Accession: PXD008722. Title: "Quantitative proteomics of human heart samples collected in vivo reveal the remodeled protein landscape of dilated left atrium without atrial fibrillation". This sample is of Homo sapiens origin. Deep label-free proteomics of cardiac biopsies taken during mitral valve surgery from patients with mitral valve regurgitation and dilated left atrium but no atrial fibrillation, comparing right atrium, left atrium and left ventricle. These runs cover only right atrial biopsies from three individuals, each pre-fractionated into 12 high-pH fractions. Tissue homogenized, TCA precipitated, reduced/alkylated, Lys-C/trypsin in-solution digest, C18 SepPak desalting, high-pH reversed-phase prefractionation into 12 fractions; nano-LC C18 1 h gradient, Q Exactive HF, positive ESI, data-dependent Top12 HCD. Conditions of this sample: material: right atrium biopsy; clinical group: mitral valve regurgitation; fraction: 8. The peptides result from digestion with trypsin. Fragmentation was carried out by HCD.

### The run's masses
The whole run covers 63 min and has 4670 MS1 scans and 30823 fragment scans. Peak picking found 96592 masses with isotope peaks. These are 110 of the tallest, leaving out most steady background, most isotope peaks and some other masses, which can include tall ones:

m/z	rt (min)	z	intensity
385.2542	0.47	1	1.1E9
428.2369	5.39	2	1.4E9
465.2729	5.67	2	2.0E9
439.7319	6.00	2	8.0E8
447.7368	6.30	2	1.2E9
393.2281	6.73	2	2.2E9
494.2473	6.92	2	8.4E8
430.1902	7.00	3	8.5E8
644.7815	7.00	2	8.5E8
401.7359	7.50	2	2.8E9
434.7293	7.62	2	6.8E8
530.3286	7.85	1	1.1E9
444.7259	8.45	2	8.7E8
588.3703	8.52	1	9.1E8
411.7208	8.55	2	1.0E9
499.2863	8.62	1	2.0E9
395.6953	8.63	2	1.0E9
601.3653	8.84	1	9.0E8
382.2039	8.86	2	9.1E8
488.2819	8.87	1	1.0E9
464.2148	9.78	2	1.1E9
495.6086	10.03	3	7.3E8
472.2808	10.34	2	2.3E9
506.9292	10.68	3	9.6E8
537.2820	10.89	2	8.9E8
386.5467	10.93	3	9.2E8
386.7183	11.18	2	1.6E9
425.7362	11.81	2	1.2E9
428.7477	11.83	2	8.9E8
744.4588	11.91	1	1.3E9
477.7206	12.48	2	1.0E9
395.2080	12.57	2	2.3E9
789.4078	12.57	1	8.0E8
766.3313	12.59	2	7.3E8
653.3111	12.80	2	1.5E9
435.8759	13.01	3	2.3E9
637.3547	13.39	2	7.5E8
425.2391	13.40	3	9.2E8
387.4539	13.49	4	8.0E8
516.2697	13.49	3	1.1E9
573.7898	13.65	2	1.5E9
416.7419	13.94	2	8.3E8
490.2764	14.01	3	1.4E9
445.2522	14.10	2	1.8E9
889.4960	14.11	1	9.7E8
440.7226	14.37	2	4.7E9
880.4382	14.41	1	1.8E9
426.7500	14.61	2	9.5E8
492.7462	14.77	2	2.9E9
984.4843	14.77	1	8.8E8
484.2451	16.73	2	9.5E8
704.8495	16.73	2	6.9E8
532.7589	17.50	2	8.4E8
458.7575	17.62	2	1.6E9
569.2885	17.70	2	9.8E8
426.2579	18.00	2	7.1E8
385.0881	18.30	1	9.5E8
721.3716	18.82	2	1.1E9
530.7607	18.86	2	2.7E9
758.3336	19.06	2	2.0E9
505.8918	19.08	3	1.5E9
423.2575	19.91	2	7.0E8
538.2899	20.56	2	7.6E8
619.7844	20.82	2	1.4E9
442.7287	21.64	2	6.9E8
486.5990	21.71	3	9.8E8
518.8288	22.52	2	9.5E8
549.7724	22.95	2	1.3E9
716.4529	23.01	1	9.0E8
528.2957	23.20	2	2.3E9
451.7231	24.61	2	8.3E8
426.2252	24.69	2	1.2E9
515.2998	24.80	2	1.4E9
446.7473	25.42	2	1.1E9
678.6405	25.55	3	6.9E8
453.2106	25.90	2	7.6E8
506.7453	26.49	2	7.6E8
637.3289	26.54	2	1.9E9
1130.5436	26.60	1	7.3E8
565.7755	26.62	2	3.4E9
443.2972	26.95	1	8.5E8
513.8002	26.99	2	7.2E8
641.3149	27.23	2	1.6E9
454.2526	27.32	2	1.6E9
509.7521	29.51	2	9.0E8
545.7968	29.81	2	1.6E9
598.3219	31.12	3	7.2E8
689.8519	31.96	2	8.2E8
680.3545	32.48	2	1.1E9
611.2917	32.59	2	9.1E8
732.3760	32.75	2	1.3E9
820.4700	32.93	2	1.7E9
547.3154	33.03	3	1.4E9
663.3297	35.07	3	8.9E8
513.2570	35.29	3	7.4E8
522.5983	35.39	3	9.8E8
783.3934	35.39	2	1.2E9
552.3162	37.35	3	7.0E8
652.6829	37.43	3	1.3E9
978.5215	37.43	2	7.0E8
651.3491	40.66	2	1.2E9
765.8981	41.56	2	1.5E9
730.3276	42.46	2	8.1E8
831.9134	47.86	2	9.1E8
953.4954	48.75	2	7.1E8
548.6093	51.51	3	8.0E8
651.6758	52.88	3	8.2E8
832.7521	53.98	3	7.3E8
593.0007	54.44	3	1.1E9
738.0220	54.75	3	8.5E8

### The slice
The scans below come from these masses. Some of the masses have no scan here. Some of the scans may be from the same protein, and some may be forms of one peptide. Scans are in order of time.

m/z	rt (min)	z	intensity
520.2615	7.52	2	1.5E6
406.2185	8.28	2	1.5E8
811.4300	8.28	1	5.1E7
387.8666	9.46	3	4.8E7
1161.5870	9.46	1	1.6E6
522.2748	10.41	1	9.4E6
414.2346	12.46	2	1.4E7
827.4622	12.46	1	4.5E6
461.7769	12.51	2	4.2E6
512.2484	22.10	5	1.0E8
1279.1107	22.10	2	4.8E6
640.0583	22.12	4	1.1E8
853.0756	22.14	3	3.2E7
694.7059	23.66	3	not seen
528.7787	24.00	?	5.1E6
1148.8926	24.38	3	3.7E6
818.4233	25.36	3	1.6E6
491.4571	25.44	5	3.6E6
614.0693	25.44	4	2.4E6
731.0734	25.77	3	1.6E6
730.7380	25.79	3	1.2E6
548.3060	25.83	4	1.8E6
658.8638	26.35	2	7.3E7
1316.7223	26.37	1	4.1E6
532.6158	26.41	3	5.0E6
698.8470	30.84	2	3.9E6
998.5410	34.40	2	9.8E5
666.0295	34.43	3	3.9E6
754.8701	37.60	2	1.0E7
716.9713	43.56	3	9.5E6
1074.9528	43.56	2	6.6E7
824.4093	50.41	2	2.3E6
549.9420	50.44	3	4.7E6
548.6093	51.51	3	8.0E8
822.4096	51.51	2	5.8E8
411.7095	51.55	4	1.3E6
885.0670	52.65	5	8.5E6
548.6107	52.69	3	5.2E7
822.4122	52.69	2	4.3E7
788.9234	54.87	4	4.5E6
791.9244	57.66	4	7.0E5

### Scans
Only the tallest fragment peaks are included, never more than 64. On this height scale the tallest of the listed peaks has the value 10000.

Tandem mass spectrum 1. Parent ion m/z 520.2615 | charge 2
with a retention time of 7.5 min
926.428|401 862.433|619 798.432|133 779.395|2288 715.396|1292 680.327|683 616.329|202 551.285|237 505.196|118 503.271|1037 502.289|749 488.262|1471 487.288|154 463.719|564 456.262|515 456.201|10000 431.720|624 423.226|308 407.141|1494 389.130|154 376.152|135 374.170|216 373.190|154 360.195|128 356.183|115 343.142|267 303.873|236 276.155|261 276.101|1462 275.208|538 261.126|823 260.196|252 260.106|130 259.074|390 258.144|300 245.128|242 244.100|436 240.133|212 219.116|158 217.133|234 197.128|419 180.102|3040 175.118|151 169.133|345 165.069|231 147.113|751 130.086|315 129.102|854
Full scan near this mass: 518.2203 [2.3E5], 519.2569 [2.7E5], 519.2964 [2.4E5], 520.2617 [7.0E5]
Marked peaks:
mz,ion
779.395,y(6)
488.262,precursor-64^2+
715.396,y(6)-64
129.102,y(1)-18
261.126,b(2)
147.113,y(1)
680.327,y(5)
431.720,y(7)-64^2+
862.433,y(7)-64
463.719,y(7)^2+
275.208,y(2)
197.128,b(2)-64
926.428,y(7)
130.086,y(1)-17
551.285,y(4)
616.329,y(5)-64
487.288,y(4)-64
360.195,b(3)
Possible peptides:
  LM[Oxidation]VEM[Oxidation]EKK, probability 99%
From: Creatine kinase M-type (CKM, P06732)

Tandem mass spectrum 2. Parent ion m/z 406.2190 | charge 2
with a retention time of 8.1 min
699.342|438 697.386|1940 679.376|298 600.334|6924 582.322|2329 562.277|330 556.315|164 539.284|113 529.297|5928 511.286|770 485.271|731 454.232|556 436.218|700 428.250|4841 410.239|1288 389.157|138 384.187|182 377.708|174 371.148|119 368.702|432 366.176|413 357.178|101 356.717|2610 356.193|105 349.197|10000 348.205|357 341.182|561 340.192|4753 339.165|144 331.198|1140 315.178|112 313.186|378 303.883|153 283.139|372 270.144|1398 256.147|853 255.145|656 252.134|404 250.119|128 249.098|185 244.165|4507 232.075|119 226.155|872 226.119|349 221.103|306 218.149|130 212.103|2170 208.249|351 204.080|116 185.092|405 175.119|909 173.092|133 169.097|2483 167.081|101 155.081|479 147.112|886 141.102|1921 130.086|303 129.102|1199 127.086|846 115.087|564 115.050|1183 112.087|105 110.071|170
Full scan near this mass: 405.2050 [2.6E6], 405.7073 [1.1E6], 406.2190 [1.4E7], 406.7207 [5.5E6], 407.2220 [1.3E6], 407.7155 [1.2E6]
Marked peaks:
mz,ion
349.197,y(7)^2+
600.334,y(6)
529.297,y(5)
428.250,y(4)
340.192,y(7)-18^2+
244.165,y(2)
169.097,int. PA
582.322,y(6)-18
212.103,b(3)
697.386,y(7)
141.102,int. PA-28
270.144,int. PAT
410.239,y(4)-18
129.102,y(1)-18
115.050,b(2)
331.198,y(3)
147.112,y(1)
226.155,y(2)-18
256.147,y(5)-18^2+
127.086,int. GP-28
511.286,y(5)-18
255.145,a(4)
454.232,int. PATPS
155.081,int. GP
368.702,y(8)-18^2+
366.176,b(5)-18
185.092,int. PS
252.134,int. PAT-18
313.186,y(3)-18
283.139,b(4)
226.119,int. GPA
130.086,y(1)-17
679.376,y(7)-18
384.187,b(5)
377.708,y(8)^2+
173.092,int. AT
356.193,a(5)
167.081,int. PS-18
357.178,int. ATPS
Possible peptides:
  GGPATPSPK, probability 99%
From: Nascent polypeptide-associated complex subunit alpha, muscle-specific form (NACA, E9PAV3)

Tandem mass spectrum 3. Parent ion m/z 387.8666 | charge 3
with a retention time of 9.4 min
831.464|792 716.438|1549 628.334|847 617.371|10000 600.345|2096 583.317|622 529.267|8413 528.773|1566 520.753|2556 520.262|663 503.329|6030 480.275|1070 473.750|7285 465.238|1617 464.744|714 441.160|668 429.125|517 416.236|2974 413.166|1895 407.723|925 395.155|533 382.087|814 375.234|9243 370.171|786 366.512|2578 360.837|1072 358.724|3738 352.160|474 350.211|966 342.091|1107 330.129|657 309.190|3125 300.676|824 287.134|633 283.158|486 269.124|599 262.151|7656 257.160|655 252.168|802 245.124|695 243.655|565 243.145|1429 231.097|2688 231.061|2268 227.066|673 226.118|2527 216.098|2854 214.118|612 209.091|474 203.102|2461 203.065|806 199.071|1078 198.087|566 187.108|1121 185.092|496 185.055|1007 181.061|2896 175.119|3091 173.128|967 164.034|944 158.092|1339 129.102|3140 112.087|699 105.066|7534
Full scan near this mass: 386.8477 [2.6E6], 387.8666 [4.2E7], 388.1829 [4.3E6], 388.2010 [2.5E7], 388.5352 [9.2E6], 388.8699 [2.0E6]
Marked peaks:
mz,ion
617.371,y(5)
375.234,y(3)
529.267,y(9)-17^2+
262.151,y(2)
473.750,y(8)^2+
503.329,y(4)
358.724,y(6)^2+
309.190,y(5)^2+
175.119,y(1)
416.236,y(7)^2+
216.098,b(2)
231.061,int. DD
600.345,y(5)-17
465.238,y(8)-17^2+
528.773,y(9)-18^2+
716.438,y(6)
243.145,int. NK
158.092,y(1)-17
199.071,b(2)-17
350.211,y(6)-17^2+
407.723,y(7)-17^2+
300.676,y(5)-17^2+
203.065,int. DD-28
252.168,y(4)^2+
831.464,y(7)
464.744,y(8)-18^2+
112.087,imm R-17
245.124,y(2)-17
330.129,int. DDV
214.118,int. VN
198.087,b(2)-18
243.655,y(4)-17^2+
429.125,b(4)-17
Possible peptides:
  SQDDVNKISR, probability 99%
From: Collagen alpha-1(XIV) chain (COL14A1, Q05707)

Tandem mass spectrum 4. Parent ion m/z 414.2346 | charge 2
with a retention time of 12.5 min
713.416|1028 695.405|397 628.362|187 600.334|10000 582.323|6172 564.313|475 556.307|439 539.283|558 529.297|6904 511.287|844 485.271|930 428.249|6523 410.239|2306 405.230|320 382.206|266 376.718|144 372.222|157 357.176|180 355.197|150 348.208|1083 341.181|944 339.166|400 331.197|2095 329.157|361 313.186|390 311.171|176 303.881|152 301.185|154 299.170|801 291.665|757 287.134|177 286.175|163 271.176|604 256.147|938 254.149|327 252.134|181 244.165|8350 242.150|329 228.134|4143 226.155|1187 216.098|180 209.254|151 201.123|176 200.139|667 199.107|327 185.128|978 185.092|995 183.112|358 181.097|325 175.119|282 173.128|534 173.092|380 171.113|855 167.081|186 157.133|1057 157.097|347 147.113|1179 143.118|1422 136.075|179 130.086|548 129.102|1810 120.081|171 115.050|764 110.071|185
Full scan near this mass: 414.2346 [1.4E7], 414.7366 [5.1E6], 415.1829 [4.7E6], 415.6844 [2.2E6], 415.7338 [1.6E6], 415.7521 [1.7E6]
Marked peaks:
mz,ion
600.334,y(6)
244.165,y(2)
529.297,y(5)
428.249,y(4)
582.323,y(6)-18
228.134,b(3)
410.239,y(4)-18
331.197,y(3)
129.102,y(1)-18
143.118,int. GL-28
226.155,y(2)-18
147.113,y(1)
348.208,y(7)-18^2+
157.133,int. LA-28
713.416,y(7)
185.092,int. PS
185.128,int. LA
256.147,y(5)-18^2+
171.113,int. GL
511.287,y(5)-18
299.170,b(4)
115.050,b(2)
291.665,y(6)-18^2+
200.139,a(3)
271.176,a(4)
130.086,y(1)-17
695.405,y(7)-18
313.186,y(3)-18
173.092,int. AT
157.097,int. PS-28
242.150,int. GLA
199.107,int. TP
181.097,int. TP-18
405.230,precursor-18^2+
382.206,b(5)-18
167.081,int. PS-18
357.176,int. ATPS
286.175,int. LAT
376.718,y(8)-18^2+
Possible peptides:
  GGLATPSPK, probability 99%
From: Nascent polypeptide-associated complex subunit alpha, muscle-specific form (NACA, E9PAV3)

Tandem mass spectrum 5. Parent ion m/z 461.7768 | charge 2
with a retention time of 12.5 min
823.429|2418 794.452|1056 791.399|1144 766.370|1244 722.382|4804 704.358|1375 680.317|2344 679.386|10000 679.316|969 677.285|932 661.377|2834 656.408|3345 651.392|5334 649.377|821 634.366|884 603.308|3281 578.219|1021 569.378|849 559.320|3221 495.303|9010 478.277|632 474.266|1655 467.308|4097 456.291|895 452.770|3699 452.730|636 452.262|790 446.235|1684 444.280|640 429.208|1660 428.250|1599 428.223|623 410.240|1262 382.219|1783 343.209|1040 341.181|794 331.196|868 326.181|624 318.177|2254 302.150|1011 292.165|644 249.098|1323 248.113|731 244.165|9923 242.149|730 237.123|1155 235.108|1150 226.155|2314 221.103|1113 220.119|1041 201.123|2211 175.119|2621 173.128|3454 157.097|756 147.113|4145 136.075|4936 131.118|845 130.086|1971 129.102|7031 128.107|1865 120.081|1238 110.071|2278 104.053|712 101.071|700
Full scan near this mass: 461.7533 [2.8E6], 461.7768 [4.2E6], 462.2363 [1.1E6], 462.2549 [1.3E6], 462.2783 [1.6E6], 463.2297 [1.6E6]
Marked peaks:
mz,ion
679.386,b(7)
244.165,y(2)
495.303,b(5)
129.102,y(1)-18
651.392,a(7)
147.113,y(1)
467.308,a(5)
452.770,precursor-18^2+
661.377,b(7)-18
226.155,y(2)-18
130.086,y(1)-17
382.219,b(4)
428.250,y(4)
410.240,y(4)-18
331.196,y(3)
478.277,b(5)-17
Possible peptides:
  RGPAIPSPK, probability 99%
From: Nascent polypeptide-associated complex subunit alpha, muscle-specific form (NACA, E9PAV3)

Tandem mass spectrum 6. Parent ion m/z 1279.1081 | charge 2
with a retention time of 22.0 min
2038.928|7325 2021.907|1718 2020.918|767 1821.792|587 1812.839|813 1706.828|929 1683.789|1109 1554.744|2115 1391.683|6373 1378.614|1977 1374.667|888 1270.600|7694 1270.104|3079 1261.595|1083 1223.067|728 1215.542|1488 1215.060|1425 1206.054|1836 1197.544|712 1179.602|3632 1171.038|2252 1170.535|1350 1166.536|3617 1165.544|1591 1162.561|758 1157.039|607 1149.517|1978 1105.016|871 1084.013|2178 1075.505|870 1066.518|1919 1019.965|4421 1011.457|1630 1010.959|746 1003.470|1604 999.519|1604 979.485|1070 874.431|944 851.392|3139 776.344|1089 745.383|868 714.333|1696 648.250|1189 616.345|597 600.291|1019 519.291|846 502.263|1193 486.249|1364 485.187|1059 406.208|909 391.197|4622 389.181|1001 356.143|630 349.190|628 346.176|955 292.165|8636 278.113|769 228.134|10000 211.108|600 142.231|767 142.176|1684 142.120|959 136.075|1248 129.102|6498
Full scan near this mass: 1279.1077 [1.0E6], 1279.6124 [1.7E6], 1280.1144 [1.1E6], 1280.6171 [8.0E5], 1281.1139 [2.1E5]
Marked peaks:
mz,ion
228.134,b(2)
292.165,int. YK
1270.600,precursor-17^2+
2038.928,y(17)
129.102,y(1)-18
1391.683,y(12)
391.197,b(3)
1019.965,y(17)^2+
1179.602,y(10)
1166.536,b(9)
851.392,y(7)
1270.104,precursor-18^2+
1171.038,b(19)^2+ 13C
1084.013,y(18)^2+
1554.744,y(13)
1149.517,b(9)-17
1378.614,b(11)
1066.518,y(9)
1206.054,b(20)^2+
2021.907,y(17)-17
714.333,y(6)
1011.457,y(17)-17^2+
1003.470,b(8)
1165.544,y(19)^2+
486.249,y(4)
1170.535,b(19)^2+
136.075,imm Y
502.263,b(4)-17
648.250,int. PEEEY
1683.789,y(14)
979.485,y(8)
485.187,int. PEEE
600.291,y(5)
874.431,b(7)
1706.828,b(14)
406.208,int. NYK
1374.667,y(12)-17
1105.016,b(18)^2+
1075.505,y(18)-17^2+
745.383,b(6)
519.291,b(4)
1812.839,y(15)
278.113,int. NY
2020.918,y(17)-18
1010.959,y(17)-18^2+
1197.544,b(20)-17^2+
356.143,int. PEE
349.190,y(3)
1157.039,y(19)-17^2+
211.108,b(2)-17
616.345,b(5)
Possible peptides:
  LNYKPEEEYPDLSKHNNHMAK, probability 99%
From: Creatine kinase M-type (CKM, P06732)

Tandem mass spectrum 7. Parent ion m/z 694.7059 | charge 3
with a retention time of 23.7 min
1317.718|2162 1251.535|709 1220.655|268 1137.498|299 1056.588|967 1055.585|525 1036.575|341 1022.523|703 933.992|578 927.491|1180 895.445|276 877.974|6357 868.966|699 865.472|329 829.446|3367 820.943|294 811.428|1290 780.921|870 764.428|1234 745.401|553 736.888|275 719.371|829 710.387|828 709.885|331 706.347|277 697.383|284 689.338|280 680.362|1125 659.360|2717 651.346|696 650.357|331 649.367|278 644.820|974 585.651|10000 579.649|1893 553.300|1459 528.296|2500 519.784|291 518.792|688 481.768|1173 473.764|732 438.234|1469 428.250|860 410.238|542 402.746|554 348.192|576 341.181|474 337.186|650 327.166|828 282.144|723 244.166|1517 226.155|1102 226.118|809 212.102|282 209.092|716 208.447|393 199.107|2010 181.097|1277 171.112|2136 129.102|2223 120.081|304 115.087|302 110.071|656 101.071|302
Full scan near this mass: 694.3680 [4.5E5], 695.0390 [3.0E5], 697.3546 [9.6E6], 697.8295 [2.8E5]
Marked peaks:
mz,ion
877.974,y(19)^2+
829.446,y(18)^2+
659.360,y(14)^2+
129.102,y(1)-18
1317.718,y(14)
244.166,y(2)
438.234,int. PPAAT
553.300,y(12)-18^2+
811.428,y(9)
680.362,y(7)-17
226.155,y(2)-18
780.921,y(17)^2+
428.250,y(4)
710.387,y(15)^2+ 13C
327.166,b(4)
226.118,b(3)
282.144,int. PPS
868.966,y(19)-18^2+
518.792,y(11)^2+
337.186,int. PPAA
745.401,y(16)^2+
410.238,y(4)-18
341.181,int. PAAT
1036.575,y(11)
650.357,y(14)-18^2+
709.885,y(15)^2+
101.071,a(2)
820.943,y(18)-17^2+
697.383,y(7)
212.102,int. GGP
736.888,y(16)-17^2+
1220.655,y(13)
Possible peptides:
  GAPTPPAATPPSPKGGPATPSPK with an M+1 precursor, probability 99%
From: Nascent polypeptide-associated complex subunit alpha, muscle-specific form (NACA, E9PAV3)

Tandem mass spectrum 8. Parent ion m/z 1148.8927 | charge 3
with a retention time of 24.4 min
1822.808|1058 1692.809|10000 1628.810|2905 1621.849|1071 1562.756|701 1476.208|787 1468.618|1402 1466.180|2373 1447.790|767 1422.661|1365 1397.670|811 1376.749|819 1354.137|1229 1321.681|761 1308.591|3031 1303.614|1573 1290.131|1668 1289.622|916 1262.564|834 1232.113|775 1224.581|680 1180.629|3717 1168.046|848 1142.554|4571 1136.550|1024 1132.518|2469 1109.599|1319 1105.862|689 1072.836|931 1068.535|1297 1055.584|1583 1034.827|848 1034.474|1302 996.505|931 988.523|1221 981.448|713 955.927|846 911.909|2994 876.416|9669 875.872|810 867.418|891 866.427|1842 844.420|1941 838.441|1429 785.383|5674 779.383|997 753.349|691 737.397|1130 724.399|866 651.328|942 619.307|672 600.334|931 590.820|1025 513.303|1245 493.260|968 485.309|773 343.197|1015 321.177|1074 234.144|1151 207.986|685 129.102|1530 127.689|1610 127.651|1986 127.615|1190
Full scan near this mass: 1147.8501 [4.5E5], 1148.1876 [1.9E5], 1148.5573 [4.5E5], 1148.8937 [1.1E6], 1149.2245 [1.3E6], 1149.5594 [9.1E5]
Marked peaks:
mz,ion
1142.554,precursor-18^3+
1180.629,b(12)
1308.591,y(14)
911.909,y(18)^2+
1132.518,y(23)^2+
1466.180,y(30)^2+
866.427,y(10)
1290.131,b(25)^2+ 13C
1303.614,y(27)^2+
129.102,y(1)-18
838.441,b(8)
1468.618,y(15)
1422.661,y(29)^2+
1109.599,b(11)
1068.535,b(21)^2+
513.303,b(5)
1354.137,y(28)^2+
988.523,b(20)^2+
234.144,y(2)
737.397,b(7)
321.177,y(3)
1621.849,b(17)
1822.808,y(18)
590.820,b(12)^2+
343.197,b(3)
779.383,y(9)
493.260,y(5)
651.328,y(7)
600.334,b(6)
1072.836,y(33)^3+
996.505,b(10)
1289.622,b(25)^2+
724.399,b(15)^2+
1168.046,y(24)^2+
1376.749,b(14)
1476.208,b(30)^2+
1232.113,b(24)^2+
485.309,a(5)
1447.790,b(15)
981.448,y(11)
1105.862,y(34)^3+
1224.581,y(25)^2+
Possible peptides:
  KVDGISHTSALAPVASSPKEC[Carbamidomethyl]PTEDSGASATASSK with an M+1 precursor, probability 99%
From: Nascent polypeptide-associated complex subunit alpha, muscle-specific form (NACA, E9PAV3)

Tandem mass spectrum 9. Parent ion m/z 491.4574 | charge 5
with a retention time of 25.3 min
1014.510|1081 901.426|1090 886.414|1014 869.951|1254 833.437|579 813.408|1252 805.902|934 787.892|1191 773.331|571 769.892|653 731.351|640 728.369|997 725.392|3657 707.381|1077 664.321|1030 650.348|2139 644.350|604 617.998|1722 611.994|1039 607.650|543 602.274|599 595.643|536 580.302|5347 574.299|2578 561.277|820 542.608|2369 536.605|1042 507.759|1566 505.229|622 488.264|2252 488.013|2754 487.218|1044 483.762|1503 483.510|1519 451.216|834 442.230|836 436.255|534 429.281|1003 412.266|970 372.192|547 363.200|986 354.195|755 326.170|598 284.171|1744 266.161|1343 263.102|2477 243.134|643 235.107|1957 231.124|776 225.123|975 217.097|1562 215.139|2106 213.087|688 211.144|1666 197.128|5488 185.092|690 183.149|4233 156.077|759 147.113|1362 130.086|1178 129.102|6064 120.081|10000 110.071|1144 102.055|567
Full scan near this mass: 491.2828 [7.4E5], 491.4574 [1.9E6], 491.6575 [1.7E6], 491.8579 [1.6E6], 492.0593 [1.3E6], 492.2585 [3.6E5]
Marked peaks:
mz,ion
120.081,imm F
129.102,y(1)-18
580.302,y(15)^3+
183.149,int. PI-28
725.392,y(6)
263.102,int. FD
542.608,y(14)^3+
650.348,y(17)^3+
215.139,a(2)
235.107,int. FD-28
284.171,y(2)
617.998,y(16)^3+
211.144,int. PI
147.113,y(1)
266.161,y(2)-18
869.951,y(15)^2+
813.408,y(14)^2+
130.086,y(1)-17
110.071,imm H
707.381,y(6)-18
487.218,b(4)-18
363.200,y(6)^2+
225.123,b(2)-18
412.266,y(3)
442.230,int. KPTD
354.195,y(6)-18^2+
185.092,int. DP-28
213.087,int. DP
769.892,y(13)^2+
243.134,b(2)
505.229,b(4)
326.170,int. DPI
102.055,a(1)
372.192,b(3)-18
Possible peptides:
  ELFDPIISDRHGGYKPTDKHK, probability 99%
From: Creatine kinase M-type (CKM, P06732)

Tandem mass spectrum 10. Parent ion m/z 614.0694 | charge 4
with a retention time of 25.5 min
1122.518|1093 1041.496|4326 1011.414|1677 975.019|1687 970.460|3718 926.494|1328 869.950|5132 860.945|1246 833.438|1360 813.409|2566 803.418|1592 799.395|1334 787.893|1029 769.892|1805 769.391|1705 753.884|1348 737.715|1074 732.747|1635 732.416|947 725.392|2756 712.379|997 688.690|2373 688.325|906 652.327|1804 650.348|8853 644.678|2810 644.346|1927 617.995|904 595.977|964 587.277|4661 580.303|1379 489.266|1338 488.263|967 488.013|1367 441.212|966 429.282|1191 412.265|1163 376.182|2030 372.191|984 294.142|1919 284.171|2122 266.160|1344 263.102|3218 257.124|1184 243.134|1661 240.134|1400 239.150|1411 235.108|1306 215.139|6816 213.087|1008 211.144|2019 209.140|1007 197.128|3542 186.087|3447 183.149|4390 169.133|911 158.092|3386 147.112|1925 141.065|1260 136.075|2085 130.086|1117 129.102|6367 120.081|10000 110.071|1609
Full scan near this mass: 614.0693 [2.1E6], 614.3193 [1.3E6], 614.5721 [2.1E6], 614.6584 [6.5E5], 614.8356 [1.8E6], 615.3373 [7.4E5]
Same neutral mass as scan 9, at another charge and at about the same time. Shared peaks include that scan's y(3), y(6), y(13)^2+, y(14)^2+, y(15)^2+, y(15)^3+, y(16)^3+ and y(17)^3+.
Marked peaks:
mz,ion
120.081,imm F
650.348,y(17)^3+
215.139,a(2)
129.102,y(1)-18
869.950,y(15)^2+
183.149,int. PI-28
263.102,int. FD
725.392,y(6)
813.409,y(14)^2+
688.690,y(18)^3+
284.171,y(2)
136.075,imm Y
211.144,int. PI
147.112,y(1)
769.892,y(13)^2+
975.019,y(17)^2+
243.134,b(2)
110.071,imm H
580.303,y(15)^3+
266.160,y(2)-18
926.494,y(16)^2+
235.108,int. FD-28
860.945,y(15)-18^2+
412.265,y(3)
130.086,y(1)-17
737.715,y(19)^3+
213.087,int. DP
712.379,y(12)^2+
372.191,b(3)-18
617.995,y(16)^3+
Possible peptides:
  ELFDPIISDRHGGYKPTDKHK, probability 99%
From: Creatine kinase M-type (CKM, P06732)

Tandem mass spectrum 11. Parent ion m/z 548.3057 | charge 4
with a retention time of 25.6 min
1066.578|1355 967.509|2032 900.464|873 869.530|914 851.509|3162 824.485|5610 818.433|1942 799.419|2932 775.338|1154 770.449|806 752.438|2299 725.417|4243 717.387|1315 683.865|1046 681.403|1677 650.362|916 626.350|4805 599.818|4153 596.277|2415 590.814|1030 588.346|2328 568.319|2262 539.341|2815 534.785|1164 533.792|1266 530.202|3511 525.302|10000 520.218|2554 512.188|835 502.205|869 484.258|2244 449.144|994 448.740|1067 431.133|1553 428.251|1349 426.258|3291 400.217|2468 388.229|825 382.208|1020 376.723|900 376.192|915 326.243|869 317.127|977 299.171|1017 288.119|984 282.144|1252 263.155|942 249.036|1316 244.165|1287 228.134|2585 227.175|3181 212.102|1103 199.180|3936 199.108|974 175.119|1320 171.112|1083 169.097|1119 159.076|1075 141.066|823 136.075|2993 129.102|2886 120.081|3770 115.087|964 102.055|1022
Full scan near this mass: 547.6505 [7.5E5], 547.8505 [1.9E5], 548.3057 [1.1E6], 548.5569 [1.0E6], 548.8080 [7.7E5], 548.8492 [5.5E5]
Marked peaks:
mz,ion
525.302,y(5)
824.485,y(8)
626.350,y(6)
725.417,y(7)
599.818,b(13)^2+
129.102,y(1)-18
228.134,b(3)
400.217,b(5)
1066.578,b(12)-18
428.251,y(4)
244.165,y(2)
533.792,b(12)-18^2+
282.144,int. PPS
683.865,b(15)^2+
590.814,b(13)-18^2+
382.208,b(5)-18
299.171,b(4)
263.155,y(5)^2+
Possible peptides:
  GGLATPPHKGAPNPAVVTPPSPK, probability 90%
From: Nascent polypeptide-associated complex subunit alpha, muscle-specific form (NACA, E9PAV3)

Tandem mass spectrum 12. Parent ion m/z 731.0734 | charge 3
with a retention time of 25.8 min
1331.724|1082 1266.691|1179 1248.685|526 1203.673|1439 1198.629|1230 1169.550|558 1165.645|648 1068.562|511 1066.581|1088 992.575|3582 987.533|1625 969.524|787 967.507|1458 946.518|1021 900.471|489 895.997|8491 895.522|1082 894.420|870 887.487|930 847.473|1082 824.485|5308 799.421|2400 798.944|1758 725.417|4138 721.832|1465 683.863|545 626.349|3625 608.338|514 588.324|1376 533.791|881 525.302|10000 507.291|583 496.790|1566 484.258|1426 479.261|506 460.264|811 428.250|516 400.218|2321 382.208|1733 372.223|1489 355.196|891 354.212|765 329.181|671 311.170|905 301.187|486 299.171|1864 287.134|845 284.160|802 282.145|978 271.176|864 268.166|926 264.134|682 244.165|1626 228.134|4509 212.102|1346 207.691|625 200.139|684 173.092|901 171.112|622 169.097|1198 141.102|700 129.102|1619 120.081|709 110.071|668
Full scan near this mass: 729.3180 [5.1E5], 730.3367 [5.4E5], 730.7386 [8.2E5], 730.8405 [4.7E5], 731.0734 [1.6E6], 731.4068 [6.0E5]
Marked peaks:
mz,ion
525.302,y(5)
895.997,y(18)^2+
824.485,y(8)
228.134,b(3)
725.417,y(7)
626.349,y(6)
992.575,y(10)
400.218,b(5)
299.171,b(4)
798.944,y(16)^2+
382.208,b(5)-18
244.165,y(2)
987.533,b(11)
129.102,y(1)-18
496.790,y(10)^2+
372.223,a(5)
1203.673,y(12)
588.324,int. PPHKGA
212.102,int. PN
1198.629,b(13)
169.097,int. AP
1066.581,b(12)-18
895.522,y(9)
847.473,y(17)^2+
1331.724,y(14)
946.518,y(19)^2+
282.145,int. PPS
887.487,y(18)-17^2+
268.166,int. PAV
173.092,int. AT
533.791,b(12)-18^2+
271.176,a(4)
460.264,int. PPHK
969.524,b(11)-18
354.212,int. KGAP
141.102,int. AP-28
200.139,a(3)
264.134,int. PPS-18
110.071,imm H
171.112,int. GL
507.291,y(5)-18
683.863,b(15)^2+
428.250,y(4)
608.338,y(6)-18
479.261,b(6)-18
Possible peptides:
  GGLATPPHKGAPNPAVVTPPSPK with an M+1 precursor, probability 99%
From: Nascent polypeptide-associated complex subunit alpha, muscle-specific form (NACA, E9PAV3)

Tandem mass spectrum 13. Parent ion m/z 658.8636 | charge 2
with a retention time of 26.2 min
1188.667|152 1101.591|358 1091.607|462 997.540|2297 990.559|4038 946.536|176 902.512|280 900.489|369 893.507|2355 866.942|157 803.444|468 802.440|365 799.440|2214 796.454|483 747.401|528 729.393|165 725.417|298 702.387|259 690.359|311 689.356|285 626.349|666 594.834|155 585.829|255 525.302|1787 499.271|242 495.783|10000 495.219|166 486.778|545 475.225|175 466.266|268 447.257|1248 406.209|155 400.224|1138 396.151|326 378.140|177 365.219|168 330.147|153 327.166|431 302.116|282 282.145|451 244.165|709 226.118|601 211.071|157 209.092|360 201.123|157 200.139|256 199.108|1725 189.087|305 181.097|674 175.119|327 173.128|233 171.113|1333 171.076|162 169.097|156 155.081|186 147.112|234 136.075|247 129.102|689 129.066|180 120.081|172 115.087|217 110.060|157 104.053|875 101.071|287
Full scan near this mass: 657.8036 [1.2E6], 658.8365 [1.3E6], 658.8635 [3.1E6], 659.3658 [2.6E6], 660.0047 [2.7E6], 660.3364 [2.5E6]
Marked peaks:
mz,ion
495.783,y(10)^2+
990.559,y(10)
893.507,y(9)
525.302,y(5)
199.108,int. PT
171.113,int. AV
447.257,y(9)^2+
244.165,y(2)
129.102,y(1)-18
181.097,int. PT-18
626.349,y(6)
226.118,b(3)
486.778,y(10)-18^2+
796.454,y(8)
1091.607,y(11)
282.145,int. PPS
327.166,b(4)
725.417,y(7)
101.071,a(2)
466.266,int. PPAVT
585.829,y(12)-18^2+
147.112,y(1)
173.128,int. VT-28
129.066,b(2)
365.219,int. PPAV
201.123,int. VT
169.097,int. AP
594.834,y(12)^2+
406.209,b(5)-18
1188.667,y(12)
Possible peptides:
  GAPTPPAVTPPSPK, probability 99%
From: Nascent polypeptide-associated complex subunit alpha, muscle-specific form (NACA, E9PAV3)

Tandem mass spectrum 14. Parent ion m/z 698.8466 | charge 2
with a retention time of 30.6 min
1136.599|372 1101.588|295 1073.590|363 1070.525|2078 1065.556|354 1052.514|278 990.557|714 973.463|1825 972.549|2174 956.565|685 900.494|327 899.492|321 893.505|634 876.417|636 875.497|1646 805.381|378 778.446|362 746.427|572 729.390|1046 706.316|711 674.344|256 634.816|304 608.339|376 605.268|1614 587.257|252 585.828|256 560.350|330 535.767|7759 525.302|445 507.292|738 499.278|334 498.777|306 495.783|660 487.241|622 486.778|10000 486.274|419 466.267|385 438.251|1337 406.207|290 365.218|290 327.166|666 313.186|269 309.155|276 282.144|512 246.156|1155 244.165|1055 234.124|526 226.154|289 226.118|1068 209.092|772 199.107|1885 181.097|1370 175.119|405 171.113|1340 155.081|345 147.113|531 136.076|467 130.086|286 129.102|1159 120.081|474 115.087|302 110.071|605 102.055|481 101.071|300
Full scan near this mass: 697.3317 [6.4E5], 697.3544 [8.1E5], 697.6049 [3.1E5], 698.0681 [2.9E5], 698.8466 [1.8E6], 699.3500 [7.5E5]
Compared with scan 13, the neutral mass is about 79.97 Da heavier. Shared peaks include that scan's b(3), b(4), y(1) and y(2). Shifted by that mass, divided by the ion's charge: scan 13's y(5) to 605.268, y(6) to 706.316, y(7) to 805.381, y(8) to 876.417, y(9)^2+ to 487.241.
Marked peaks:
mz,ion
486.778,y(10)-98^2+
535.767,y(10)^2+
972.549,y(10)-98
1070.525,y(10)
199.107,int. PT
875.497,y(9)-98
605.268,y(5)
181.097,int. PT-18
171.113,int. AV
438.251,y(9)-98^2+
129.102,y(1)-18
226.118,b(3)
244.165,y(2)
507.292,y(5)-98
706.316,y(6)
327.166,b(4)
876.417,y(8)
487.241,y(9)^2+
147.113,y(1)
466.267,int. PPAVT
805.381,y(7)
608.339,y(6)-98
1073.590,y(11)-98
778.446,y(8)-98
634.816,y(12)^2+
101.071,a(2)
365.218,int. PPAV
406.207,b(5)-18
226.154,y(2)-18
130.086,y(1)-17
1052.514,y(10)-18
309.155,b(4)-18
313.186,y(3)-98
585.828,y(12)-98^2+
587.257,y(5)-18
Possible peptides:
  GAPTPPAVTPPS[Phospho]PK, probability 95%
From: Nascent polypeptide-associated complex subunit alpha, muscle-specific form (NACA, E9PAV3)

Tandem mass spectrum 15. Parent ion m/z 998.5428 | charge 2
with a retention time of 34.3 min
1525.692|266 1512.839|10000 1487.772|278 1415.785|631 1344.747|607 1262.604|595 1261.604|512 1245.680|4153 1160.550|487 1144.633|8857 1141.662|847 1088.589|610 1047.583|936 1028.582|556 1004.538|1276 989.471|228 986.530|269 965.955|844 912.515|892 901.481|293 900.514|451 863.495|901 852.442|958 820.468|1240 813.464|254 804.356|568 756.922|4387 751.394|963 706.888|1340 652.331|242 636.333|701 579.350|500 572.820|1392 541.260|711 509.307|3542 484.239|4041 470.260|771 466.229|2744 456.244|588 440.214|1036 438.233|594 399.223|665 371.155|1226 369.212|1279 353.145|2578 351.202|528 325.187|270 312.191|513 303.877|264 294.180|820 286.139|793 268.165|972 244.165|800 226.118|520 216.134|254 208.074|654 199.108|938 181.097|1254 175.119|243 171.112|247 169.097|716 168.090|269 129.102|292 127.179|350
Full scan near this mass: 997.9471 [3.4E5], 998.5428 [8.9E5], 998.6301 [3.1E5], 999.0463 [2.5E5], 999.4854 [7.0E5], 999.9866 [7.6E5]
Marked peaks:
mz,ion
1512.839,y(15)
1144.633,y(11)
756.922,y(15)^2+
1245.680,y(12)
484.239,b(5)
509.307,y(5)
466.229,b(5)-18
353.145,b(4)-18
572.820,y(11)^2+
369.212,int. PAVT
181.097,int. PT-18
371.155,b(4)
268.165,int. PAV
751.394,b(8)
852.442,b(9)
199.108,int. PT
1047.583,y(10)
863.495,y(8)
912.515,y(18)^2+
294.180,int. PTL-18
244.165,y(2)
169.097,int. PA
636.333,int. PPSPKE
1415.785,y(14)
1344.747,y(13)
456.244,a(5)
312.191,int. PTL
579.350,int. PTLPAV
129.102,y(1)-18
1487.772,b(15)
813.464,y(16)^2+
171.112,int. AV
652.331,b(7)
Possible peptides:
  GDPTLPAVTPPSPKEPPAPK, probability 99%
From: Nascent polypeptide-associated complex subunit alpha, muscle-specific form (NACA, E9PAV3)

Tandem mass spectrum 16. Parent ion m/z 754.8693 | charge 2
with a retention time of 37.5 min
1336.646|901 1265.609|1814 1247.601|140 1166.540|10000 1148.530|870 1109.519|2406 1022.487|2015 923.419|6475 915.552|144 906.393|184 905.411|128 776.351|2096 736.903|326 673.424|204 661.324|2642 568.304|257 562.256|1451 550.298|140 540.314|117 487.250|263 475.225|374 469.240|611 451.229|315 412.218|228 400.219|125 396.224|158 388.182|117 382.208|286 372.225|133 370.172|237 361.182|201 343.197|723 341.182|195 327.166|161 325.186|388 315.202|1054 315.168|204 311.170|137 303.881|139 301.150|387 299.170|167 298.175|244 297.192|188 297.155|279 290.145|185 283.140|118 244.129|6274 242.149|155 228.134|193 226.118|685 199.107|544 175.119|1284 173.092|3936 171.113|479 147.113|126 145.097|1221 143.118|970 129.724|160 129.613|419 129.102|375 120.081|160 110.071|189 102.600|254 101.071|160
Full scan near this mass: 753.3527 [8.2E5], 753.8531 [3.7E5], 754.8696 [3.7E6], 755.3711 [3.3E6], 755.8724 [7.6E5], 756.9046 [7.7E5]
Marked peaks:
mz,ion
1166.540,y(11)
923.419,y(8)
244.129,b(3)
173.092,b(2)
661.324,y(6)
1109.519,y(10)
776.351,y(7)
1022.487,y(9)
1265.609,y(12)
562.256,y(5)
175.119,y(1)
145.097,a(2)
315.202,a(4)
143.118,int. AV-28
1336.646,y(13)
1148.530,y(11)-18
343.197,b(4)
226.118,b(3)-18
469.240,b(6)-18
171.113,int. AV
325.186,b(4)-18
301.150,int. VSN
475.225,y(4)
382.208,b(5)-18
487.250,b(6)
568.304,b(7)-18
315.168,int. AVGS
361.182,y(3)
228.134,int. AVG
290.145,y(2)
906.393,y(8)-17
299.170,int. AAVG
120.081,imm F
242.149,int. AAV
1247.601,y(12)-18
372.225,a(5)
905.411,y(8)-18
400.219,b(5)
283.140,int. VSN-18
Possible peptides:
  TAAVGSVFDVSNADR, probability 99%
From: Creatine kinase M-type (CKM, P06732)

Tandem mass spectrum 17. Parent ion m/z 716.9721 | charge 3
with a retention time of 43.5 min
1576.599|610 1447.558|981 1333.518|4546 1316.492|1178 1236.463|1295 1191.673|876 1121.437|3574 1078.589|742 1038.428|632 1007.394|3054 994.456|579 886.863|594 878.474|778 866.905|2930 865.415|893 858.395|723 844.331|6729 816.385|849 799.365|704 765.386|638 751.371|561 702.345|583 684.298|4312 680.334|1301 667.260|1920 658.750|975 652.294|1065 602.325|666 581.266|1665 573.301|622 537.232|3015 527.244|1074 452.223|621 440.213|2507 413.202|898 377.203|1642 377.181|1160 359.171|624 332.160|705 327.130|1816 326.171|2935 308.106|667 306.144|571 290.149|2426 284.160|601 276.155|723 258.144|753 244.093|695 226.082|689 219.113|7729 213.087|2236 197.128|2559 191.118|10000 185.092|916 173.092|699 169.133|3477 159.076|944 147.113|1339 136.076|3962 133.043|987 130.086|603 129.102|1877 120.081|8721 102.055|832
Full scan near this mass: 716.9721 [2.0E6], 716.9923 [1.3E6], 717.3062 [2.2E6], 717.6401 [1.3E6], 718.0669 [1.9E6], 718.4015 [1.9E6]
Marked peaks:
mz,ion
191.118,a(2)
120.081,imm F
219.113,b(2)
844.331,y(6)
1333.518,y(10)
684.298,y(5)
136.076,imm Y
1121.437,y(8)
169.133,int. PV-28
1007.394,y(7)
537.232,y(4)
326.171,int. PVE
197.128,int. PV
440.213,int. PVEN
290.149,b(3)
213.087,int. PD
667.260,y(10)^2+
129.102,y(1)-18
327.130,int. NPD
377.203,y(3)
147.113,y(1)
1236.463,y(9)
1316.492,y(10)-17
377.181,b(4)
652.294,int. PVENPD
133.043,imm C(cam)
1447.558,y(11)
658.750,y(10)-17^2+
159.076,int. AS
185.092,int. SP
413.202,int. SPVE
816.385,b(8)
102.055,imm E
258.144,y(2)-18
276.155,y(2)
799.365,b(8)-17
244.093,int. EN
226.082,int. EN-18
308.106,int. C[Carbamidomethyl]F
359.171,b(4)-18
573.301,b(6)
1576.599,y(12)
130.086,y(1)-17
284.160,int. SPV
886.863,y(14)^2+
702.345,b(7)
306.144,int. FAS
Possible peptides:
  AFASPVENPDNYC[Carbamidomethyl]FC[Carbamidomethyl]TEK, probability 99%
From: Platelet glycoprotein 4 (CD36, P16671)

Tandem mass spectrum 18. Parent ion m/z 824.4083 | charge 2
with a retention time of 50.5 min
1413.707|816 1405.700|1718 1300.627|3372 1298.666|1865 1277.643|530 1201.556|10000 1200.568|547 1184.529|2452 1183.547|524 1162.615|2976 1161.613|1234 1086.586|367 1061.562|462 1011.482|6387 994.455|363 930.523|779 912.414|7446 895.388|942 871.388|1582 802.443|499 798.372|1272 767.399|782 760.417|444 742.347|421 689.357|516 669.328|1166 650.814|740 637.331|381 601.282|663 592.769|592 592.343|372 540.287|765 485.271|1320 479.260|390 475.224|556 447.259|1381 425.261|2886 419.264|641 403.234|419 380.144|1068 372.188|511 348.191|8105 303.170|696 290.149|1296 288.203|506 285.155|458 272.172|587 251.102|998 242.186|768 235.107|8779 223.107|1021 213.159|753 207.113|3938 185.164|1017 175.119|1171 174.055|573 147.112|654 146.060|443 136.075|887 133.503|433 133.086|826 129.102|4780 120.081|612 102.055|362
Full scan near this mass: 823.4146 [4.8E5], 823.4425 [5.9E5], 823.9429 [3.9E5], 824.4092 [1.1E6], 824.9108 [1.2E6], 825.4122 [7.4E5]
Marked peaks:
mz,ion
1201.556,y(9)
235.107,b(2)
348.191,b(3)
912.414,y(7)
1011.482,y(8)
207.113,a(2)
1300.627,y(10)
425.261,y(3)
1184.529,y(9)-17
447.259,b(4)
290.149,int. VW[Trp->Kynurenin]
798.372,y(6)
175.119,y(1)
669.328,y(5)
185.164,int. LV-28
895.388,y(7)-17
1413.707,y(11)
540.287,y(4)
213.159,int. LV
650.814,y(10)^2+
601.282,y(9)^2+
419.264,a(4)
120.081,imm F
592.769,y(9)-17^2+
1183.547,y(9)-18
288.203,y(2)
403.234,int. LVW[Trp->Kynurenin]
637.331,b(5)
994.455,y(8)-17
102.055,imm E
Possible peptides:
  SFLVW[Trp->Kynurenin]VNEEDHLR, probability 90%
From: Creatine kinase M-type (CKM, P06732)

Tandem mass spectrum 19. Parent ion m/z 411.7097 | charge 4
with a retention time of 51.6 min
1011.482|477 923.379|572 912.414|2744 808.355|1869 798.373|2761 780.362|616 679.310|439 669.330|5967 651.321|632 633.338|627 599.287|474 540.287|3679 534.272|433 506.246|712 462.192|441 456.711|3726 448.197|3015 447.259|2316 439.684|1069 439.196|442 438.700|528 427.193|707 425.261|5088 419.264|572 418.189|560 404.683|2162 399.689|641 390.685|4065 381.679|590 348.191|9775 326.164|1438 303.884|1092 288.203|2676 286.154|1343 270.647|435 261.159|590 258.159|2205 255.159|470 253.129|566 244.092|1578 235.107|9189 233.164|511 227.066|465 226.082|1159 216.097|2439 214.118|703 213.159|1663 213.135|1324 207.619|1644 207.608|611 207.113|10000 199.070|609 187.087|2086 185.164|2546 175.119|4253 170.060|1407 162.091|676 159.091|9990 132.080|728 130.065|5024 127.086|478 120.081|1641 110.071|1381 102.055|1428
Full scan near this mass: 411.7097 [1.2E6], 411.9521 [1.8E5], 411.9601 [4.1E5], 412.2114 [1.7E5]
Relative to scan 18, this peptide measures about 3.99 Da lighter. The peaks in common include scan 18's y(1), y(2), y(3), y(4), y(5), y(6), y(7) and y(8). Moved by the same mass, divided by the ion's charge: that scan's b(5) to 633.338, y(9)^2+ to 599.287.
Marked peaks:
mz,ion
207.113,a(2)
159.091,imm W
348.191,b(3)
235.107,b(2)
669.330,y(5)
425.261,y(3)
175.119,y(1)
390.685,y(6)-18^2+
456.711,y(7)^2+
540.287,y(4)
448.197,y(7)-17^2+
798.373,y(6)
912.414,y(7)
288.203,y(2)
185.164,int. LV-28
216.097,int. NE-28
447.259,b(4)
258.159,int. VW-28
213.159,int. LV
120.081,imm F
244.092,int. NE
326.164,y(5)-18^2+
102.055,imm E
110.071,imm H
286.154,int. VW
213.135,y(3)^2+
226.082,int. NE-18
506.246,y(8)^2+
214.118,int. VN
399.689,y(6)^2+
651.321,y(5)-18
633.338,b(5)
780.362,y(6)-18
261.159,int. FL
419.264,a(4)
233.164,int. FL-28
1011.482,y(8)
599.287,y(9)^2+
270.647,y(4)^2+
Possible peptides:
  SFLVWVNEEDHLR, probability 99%
From: Creatine kinase M-type (CKM, P06732)

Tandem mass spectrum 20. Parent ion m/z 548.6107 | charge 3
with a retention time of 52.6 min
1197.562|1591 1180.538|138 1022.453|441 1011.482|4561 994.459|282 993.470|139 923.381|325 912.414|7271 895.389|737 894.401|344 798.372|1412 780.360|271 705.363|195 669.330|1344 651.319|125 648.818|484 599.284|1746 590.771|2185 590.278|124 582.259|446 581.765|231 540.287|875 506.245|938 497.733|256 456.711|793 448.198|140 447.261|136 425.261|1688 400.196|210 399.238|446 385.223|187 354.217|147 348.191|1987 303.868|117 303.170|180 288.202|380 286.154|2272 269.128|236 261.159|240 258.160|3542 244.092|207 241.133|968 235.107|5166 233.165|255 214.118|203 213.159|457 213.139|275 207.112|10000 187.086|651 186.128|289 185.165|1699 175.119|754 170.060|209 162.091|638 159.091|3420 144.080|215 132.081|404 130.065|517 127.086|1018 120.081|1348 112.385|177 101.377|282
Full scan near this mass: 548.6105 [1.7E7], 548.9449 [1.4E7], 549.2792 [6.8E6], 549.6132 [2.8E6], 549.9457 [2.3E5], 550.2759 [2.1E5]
Same neutral mass as scan 19, in a different charge state. Shared peaks include that scan's y(4), y(5), y(6), y(7), y(7)^2+, y(8), y(8)^2+ and y(9)^2+.
Marked peaks:
mz,ion
207.112,a(2)
912.414,y(7)
235.107,b(2)
1011.482,y(8)
258.160,int. VW-28
159.091,imm W
286.154,int. VW
590.771,y(9)-17^2+
348.191,b(3)
599.284,y(9)^2+
185.165,int. LV-28
425.261,y(3)
1197.562,y(9)
798.372,y(6)
120.081,imm F
669.330,y(5)
506.245,y(8)^2+
540.287,y(4)
456.711,y(7)^2+
175.119,y(1)
895.389,y(7)-17
648.818,y(10)^2+
213.159,int. LV
399.238,int. LVW
288.202,y(2)
894.401,y(7)-18
994.459,y(8)-17
780.360,y(6)-18
497.733,y(8)-17^2+
233.165,int. FL-28
261.159,int. FL
400.196,int. WVN
244.092,int. NE
214.118,int. VN
705.363,y(11)^2+
385.223,int. VWV
448.198,y(7)-17^2+
993.470,y(8)-18
1180.538,y(9)-17
447.261,b(4)
651.319,y(5)-18
590.278,y(9)-18^2+
Possible peptides:
  SFLVWVNEEDHLR, probability 99%
From: Creatine kinase M-type (CKM, P06732)

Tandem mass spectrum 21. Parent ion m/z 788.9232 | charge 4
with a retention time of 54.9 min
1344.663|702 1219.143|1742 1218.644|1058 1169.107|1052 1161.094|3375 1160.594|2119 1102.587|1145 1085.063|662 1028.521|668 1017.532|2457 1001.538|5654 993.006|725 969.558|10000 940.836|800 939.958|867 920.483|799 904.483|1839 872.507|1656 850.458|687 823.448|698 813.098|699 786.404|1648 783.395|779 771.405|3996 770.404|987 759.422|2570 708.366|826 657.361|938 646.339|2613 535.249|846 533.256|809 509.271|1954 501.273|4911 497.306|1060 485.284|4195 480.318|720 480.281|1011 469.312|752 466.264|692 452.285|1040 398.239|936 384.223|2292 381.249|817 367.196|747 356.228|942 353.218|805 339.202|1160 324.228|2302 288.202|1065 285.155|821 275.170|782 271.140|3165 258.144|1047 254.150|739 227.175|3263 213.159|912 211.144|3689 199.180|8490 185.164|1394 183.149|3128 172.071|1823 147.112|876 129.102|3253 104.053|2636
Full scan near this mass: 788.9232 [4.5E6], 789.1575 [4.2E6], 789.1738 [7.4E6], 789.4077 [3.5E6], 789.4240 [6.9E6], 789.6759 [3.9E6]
Marked peaks: no assignments
Possible peptides: none found

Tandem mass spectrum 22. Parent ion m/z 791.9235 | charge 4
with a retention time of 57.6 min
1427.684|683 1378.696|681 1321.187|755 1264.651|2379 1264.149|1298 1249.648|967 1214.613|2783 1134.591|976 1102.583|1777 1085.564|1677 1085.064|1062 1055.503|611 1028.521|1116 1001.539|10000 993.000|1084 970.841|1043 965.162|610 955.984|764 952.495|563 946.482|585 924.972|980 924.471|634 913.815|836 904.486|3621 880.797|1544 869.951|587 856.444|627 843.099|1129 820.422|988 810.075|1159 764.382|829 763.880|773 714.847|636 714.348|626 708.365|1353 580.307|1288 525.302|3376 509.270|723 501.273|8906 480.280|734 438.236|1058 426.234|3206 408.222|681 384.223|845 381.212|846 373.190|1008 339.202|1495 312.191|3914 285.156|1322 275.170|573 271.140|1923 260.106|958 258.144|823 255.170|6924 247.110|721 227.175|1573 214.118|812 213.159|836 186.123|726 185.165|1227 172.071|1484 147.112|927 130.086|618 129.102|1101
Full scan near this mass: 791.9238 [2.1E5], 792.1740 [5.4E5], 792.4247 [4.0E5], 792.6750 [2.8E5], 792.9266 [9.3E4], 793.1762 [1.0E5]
Marked peaks:
mz,ion
1001.539,y(9)
501.273,y(9)^2+
255.170,b(2)
312.191,b(3)
904.486,y(8)
525.302,b(5)
426.234,b(4)
1214.613,y(21)^2+
1264.651,y(22)^2+ 13C
271.140,int. GNV
1102.583,y(10)
1085.564,y(10)-17
227.175,a(2)
880.797,y(23)^3+
172.071,int. GN
708.365,y(6)
285.156,int. LGN
1264.149,y(22)^2+
580.307,y(5)
185.165,int. VL-28
810.075,y(21)^3+
843.099,y(22)^3+
1028.521,y(18)^2+
129.102,y(1)-18
993.000,y(17)^2+
1085.064,y(19)^2+
438.236,y(3)
970.841,y(26)^3+
373.190,int. LVC[Carbamidomethyl]
924.972,y(16)^2+ 13C
1134.591,y(20)^2+
1249.648,y(11)
260.106,int. VC[Carbamidomethyl]
147.112,y(1)
384.223,int. LGNV
213.159,int. VL
913.815,y(24)^3+
258.144,y(2)-17
214.118,int. NV
186.123,int. GK
509.270,y(4)
408.222,b(4)-18
1378.696,y(12)
924.471,y(16)^2+
130.086,y(1)-17
275.170,y(2)
Possible peptides:
  [Formyl]-LLGNVLVC[Carbamidomethyl]VLAHHFGKEFTPPVQAAYQK, probability 85%
From: Hemoglobin subunit beta (HBB, P68871) (or a close relative)

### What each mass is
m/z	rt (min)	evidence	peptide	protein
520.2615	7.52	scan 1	LM[Oxidation]VEM[Oxidation]EKK	CKM
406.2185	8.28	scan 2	GGPATPSPK	NACA
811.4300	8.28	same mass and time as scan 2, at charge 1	GGPATPSPK	NACA
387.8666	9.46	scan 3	SQDDVNKISR	COL14A1
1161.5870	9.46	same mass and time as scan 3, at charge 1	SQDDVNKISR	COL14A1
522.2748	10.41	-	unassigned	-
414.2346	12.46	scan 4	GGLATPSPK	NACA
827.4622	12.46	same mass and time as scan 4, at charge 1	GGLATPSPK	NACA
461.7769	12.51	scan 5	RGPAIPSPK	NACA
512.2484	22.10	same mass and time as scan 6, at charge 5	LNYKPEEEYPDLSKHNNHMAK	CKM
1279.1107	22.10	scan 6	LNYKPEEEYPDLSKHNNHMAK	CKM
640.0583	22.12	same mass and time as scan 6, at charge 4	LNYKPEEEYPDLSKHNNHMAK	CKM
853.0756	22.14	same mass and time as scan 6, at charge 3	LNYKPEEEYPDLSKHNNHMAK	CKM
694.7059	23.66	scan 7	GAPTPPAATPPSPKGGPATPSPK with an M+1 precursor	NACA
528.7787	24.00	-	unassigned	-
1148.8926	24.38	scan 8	KVDGISHTSALAPVASSPKEC[Carbamidomethyl]PTEDSGASATASSK with an M+1 precursor	NACA
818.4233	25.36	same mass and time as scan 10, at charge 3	ELFDPIISDRHGGYKPTDKHK	CKM
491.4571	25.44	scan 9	ELFDPIISDRHGGYKPTDKHK	CKM
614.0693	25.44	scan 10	ELFDPIISDRHGGYKPTDKHK	CKM
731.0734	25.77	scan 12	GGLATPPHKGAPNPAVVTPPSPK with an M+1 precursor	NACA
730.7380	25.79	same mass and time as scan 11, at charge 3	GGLATPPHKGAPNPAVVTPPSPK	NACA
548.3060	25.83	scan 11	GGLATPPHKGAPNPAVVTPPSPK	NACA
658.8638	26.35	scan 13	GAPTPPAVTPPSPK	NACA
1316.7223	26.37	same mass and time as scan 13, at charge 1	GAPTPPAVTPPSPK	NACA
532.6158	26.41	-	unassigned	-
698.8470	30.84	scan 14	GAPTPPAVTPPS[Phospho]PK	NACA
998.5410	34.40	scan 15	GDPTLPAVTPPSPKEPPAPK	NACA
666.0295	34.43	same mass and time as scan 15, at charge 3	GDPTLPAVTPPSPKEPPAPK	NACA
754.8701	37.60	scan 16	TAAVGSVFDVSNADR	CKM
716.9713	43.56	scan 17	AFASPVENPDNYC[Carbamidomethyl]FC[Carbamidomethyl]TEK	CD36
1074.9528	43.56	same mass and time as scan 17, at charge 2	AFASPVENPDNYC[Carbamidomethyl]FC[Carbamidomethyl]TEK	CD36
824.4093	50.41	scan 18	SFLVW[Trp->Kynurenin]VNEEDHLR	CKM
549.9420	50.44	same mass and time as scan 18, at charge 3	SFLVW[Trp->Kynurenin]VNEEDHLR	CKM
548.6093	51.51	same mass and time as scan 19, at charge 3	SFLVWVNEEDHLR	CKM
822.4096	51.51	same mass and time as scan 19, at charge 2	SFLVWVNEEDHLR	CKM
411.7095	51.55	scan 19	SFLVWVNEEDHLR	CKM
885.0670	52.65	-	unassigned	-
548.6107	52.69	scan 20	SFLVWVNEEDHLR	CKM
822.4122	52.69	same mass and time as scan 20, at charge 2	SFLVWVNEEDHLR	CKM
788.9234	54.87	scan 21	unassigned	-
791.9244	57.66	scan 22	[Formyl]-LLGNVLVC[Carbamidomethyl]VLAHHFGKEFTPPVQAAYQK	HBB (or a close relative)

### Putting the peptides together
- Scans 1, 6, 9, 10, 16, 18, 19 and 20: 5 peptides of Creatine kinase M-type (CKM, P06732). These scans cover residues 12-32, 87-107, 224-236, 327-341 and 359-366 of its 381 residues.
- Scans 2, 4, 5, 7, 8, 11, 12, 13, 14 and 15: 8 peptides of Nascent polypeptide-associated complex subunit alpha, muscle-specific form (NACA, E9PAV3). These scans cover residues 750-784, 938-960, 1007-1020, 1184-1192, 1276-1298, 1391-1399 and 1463-1482 of its 2078 residues.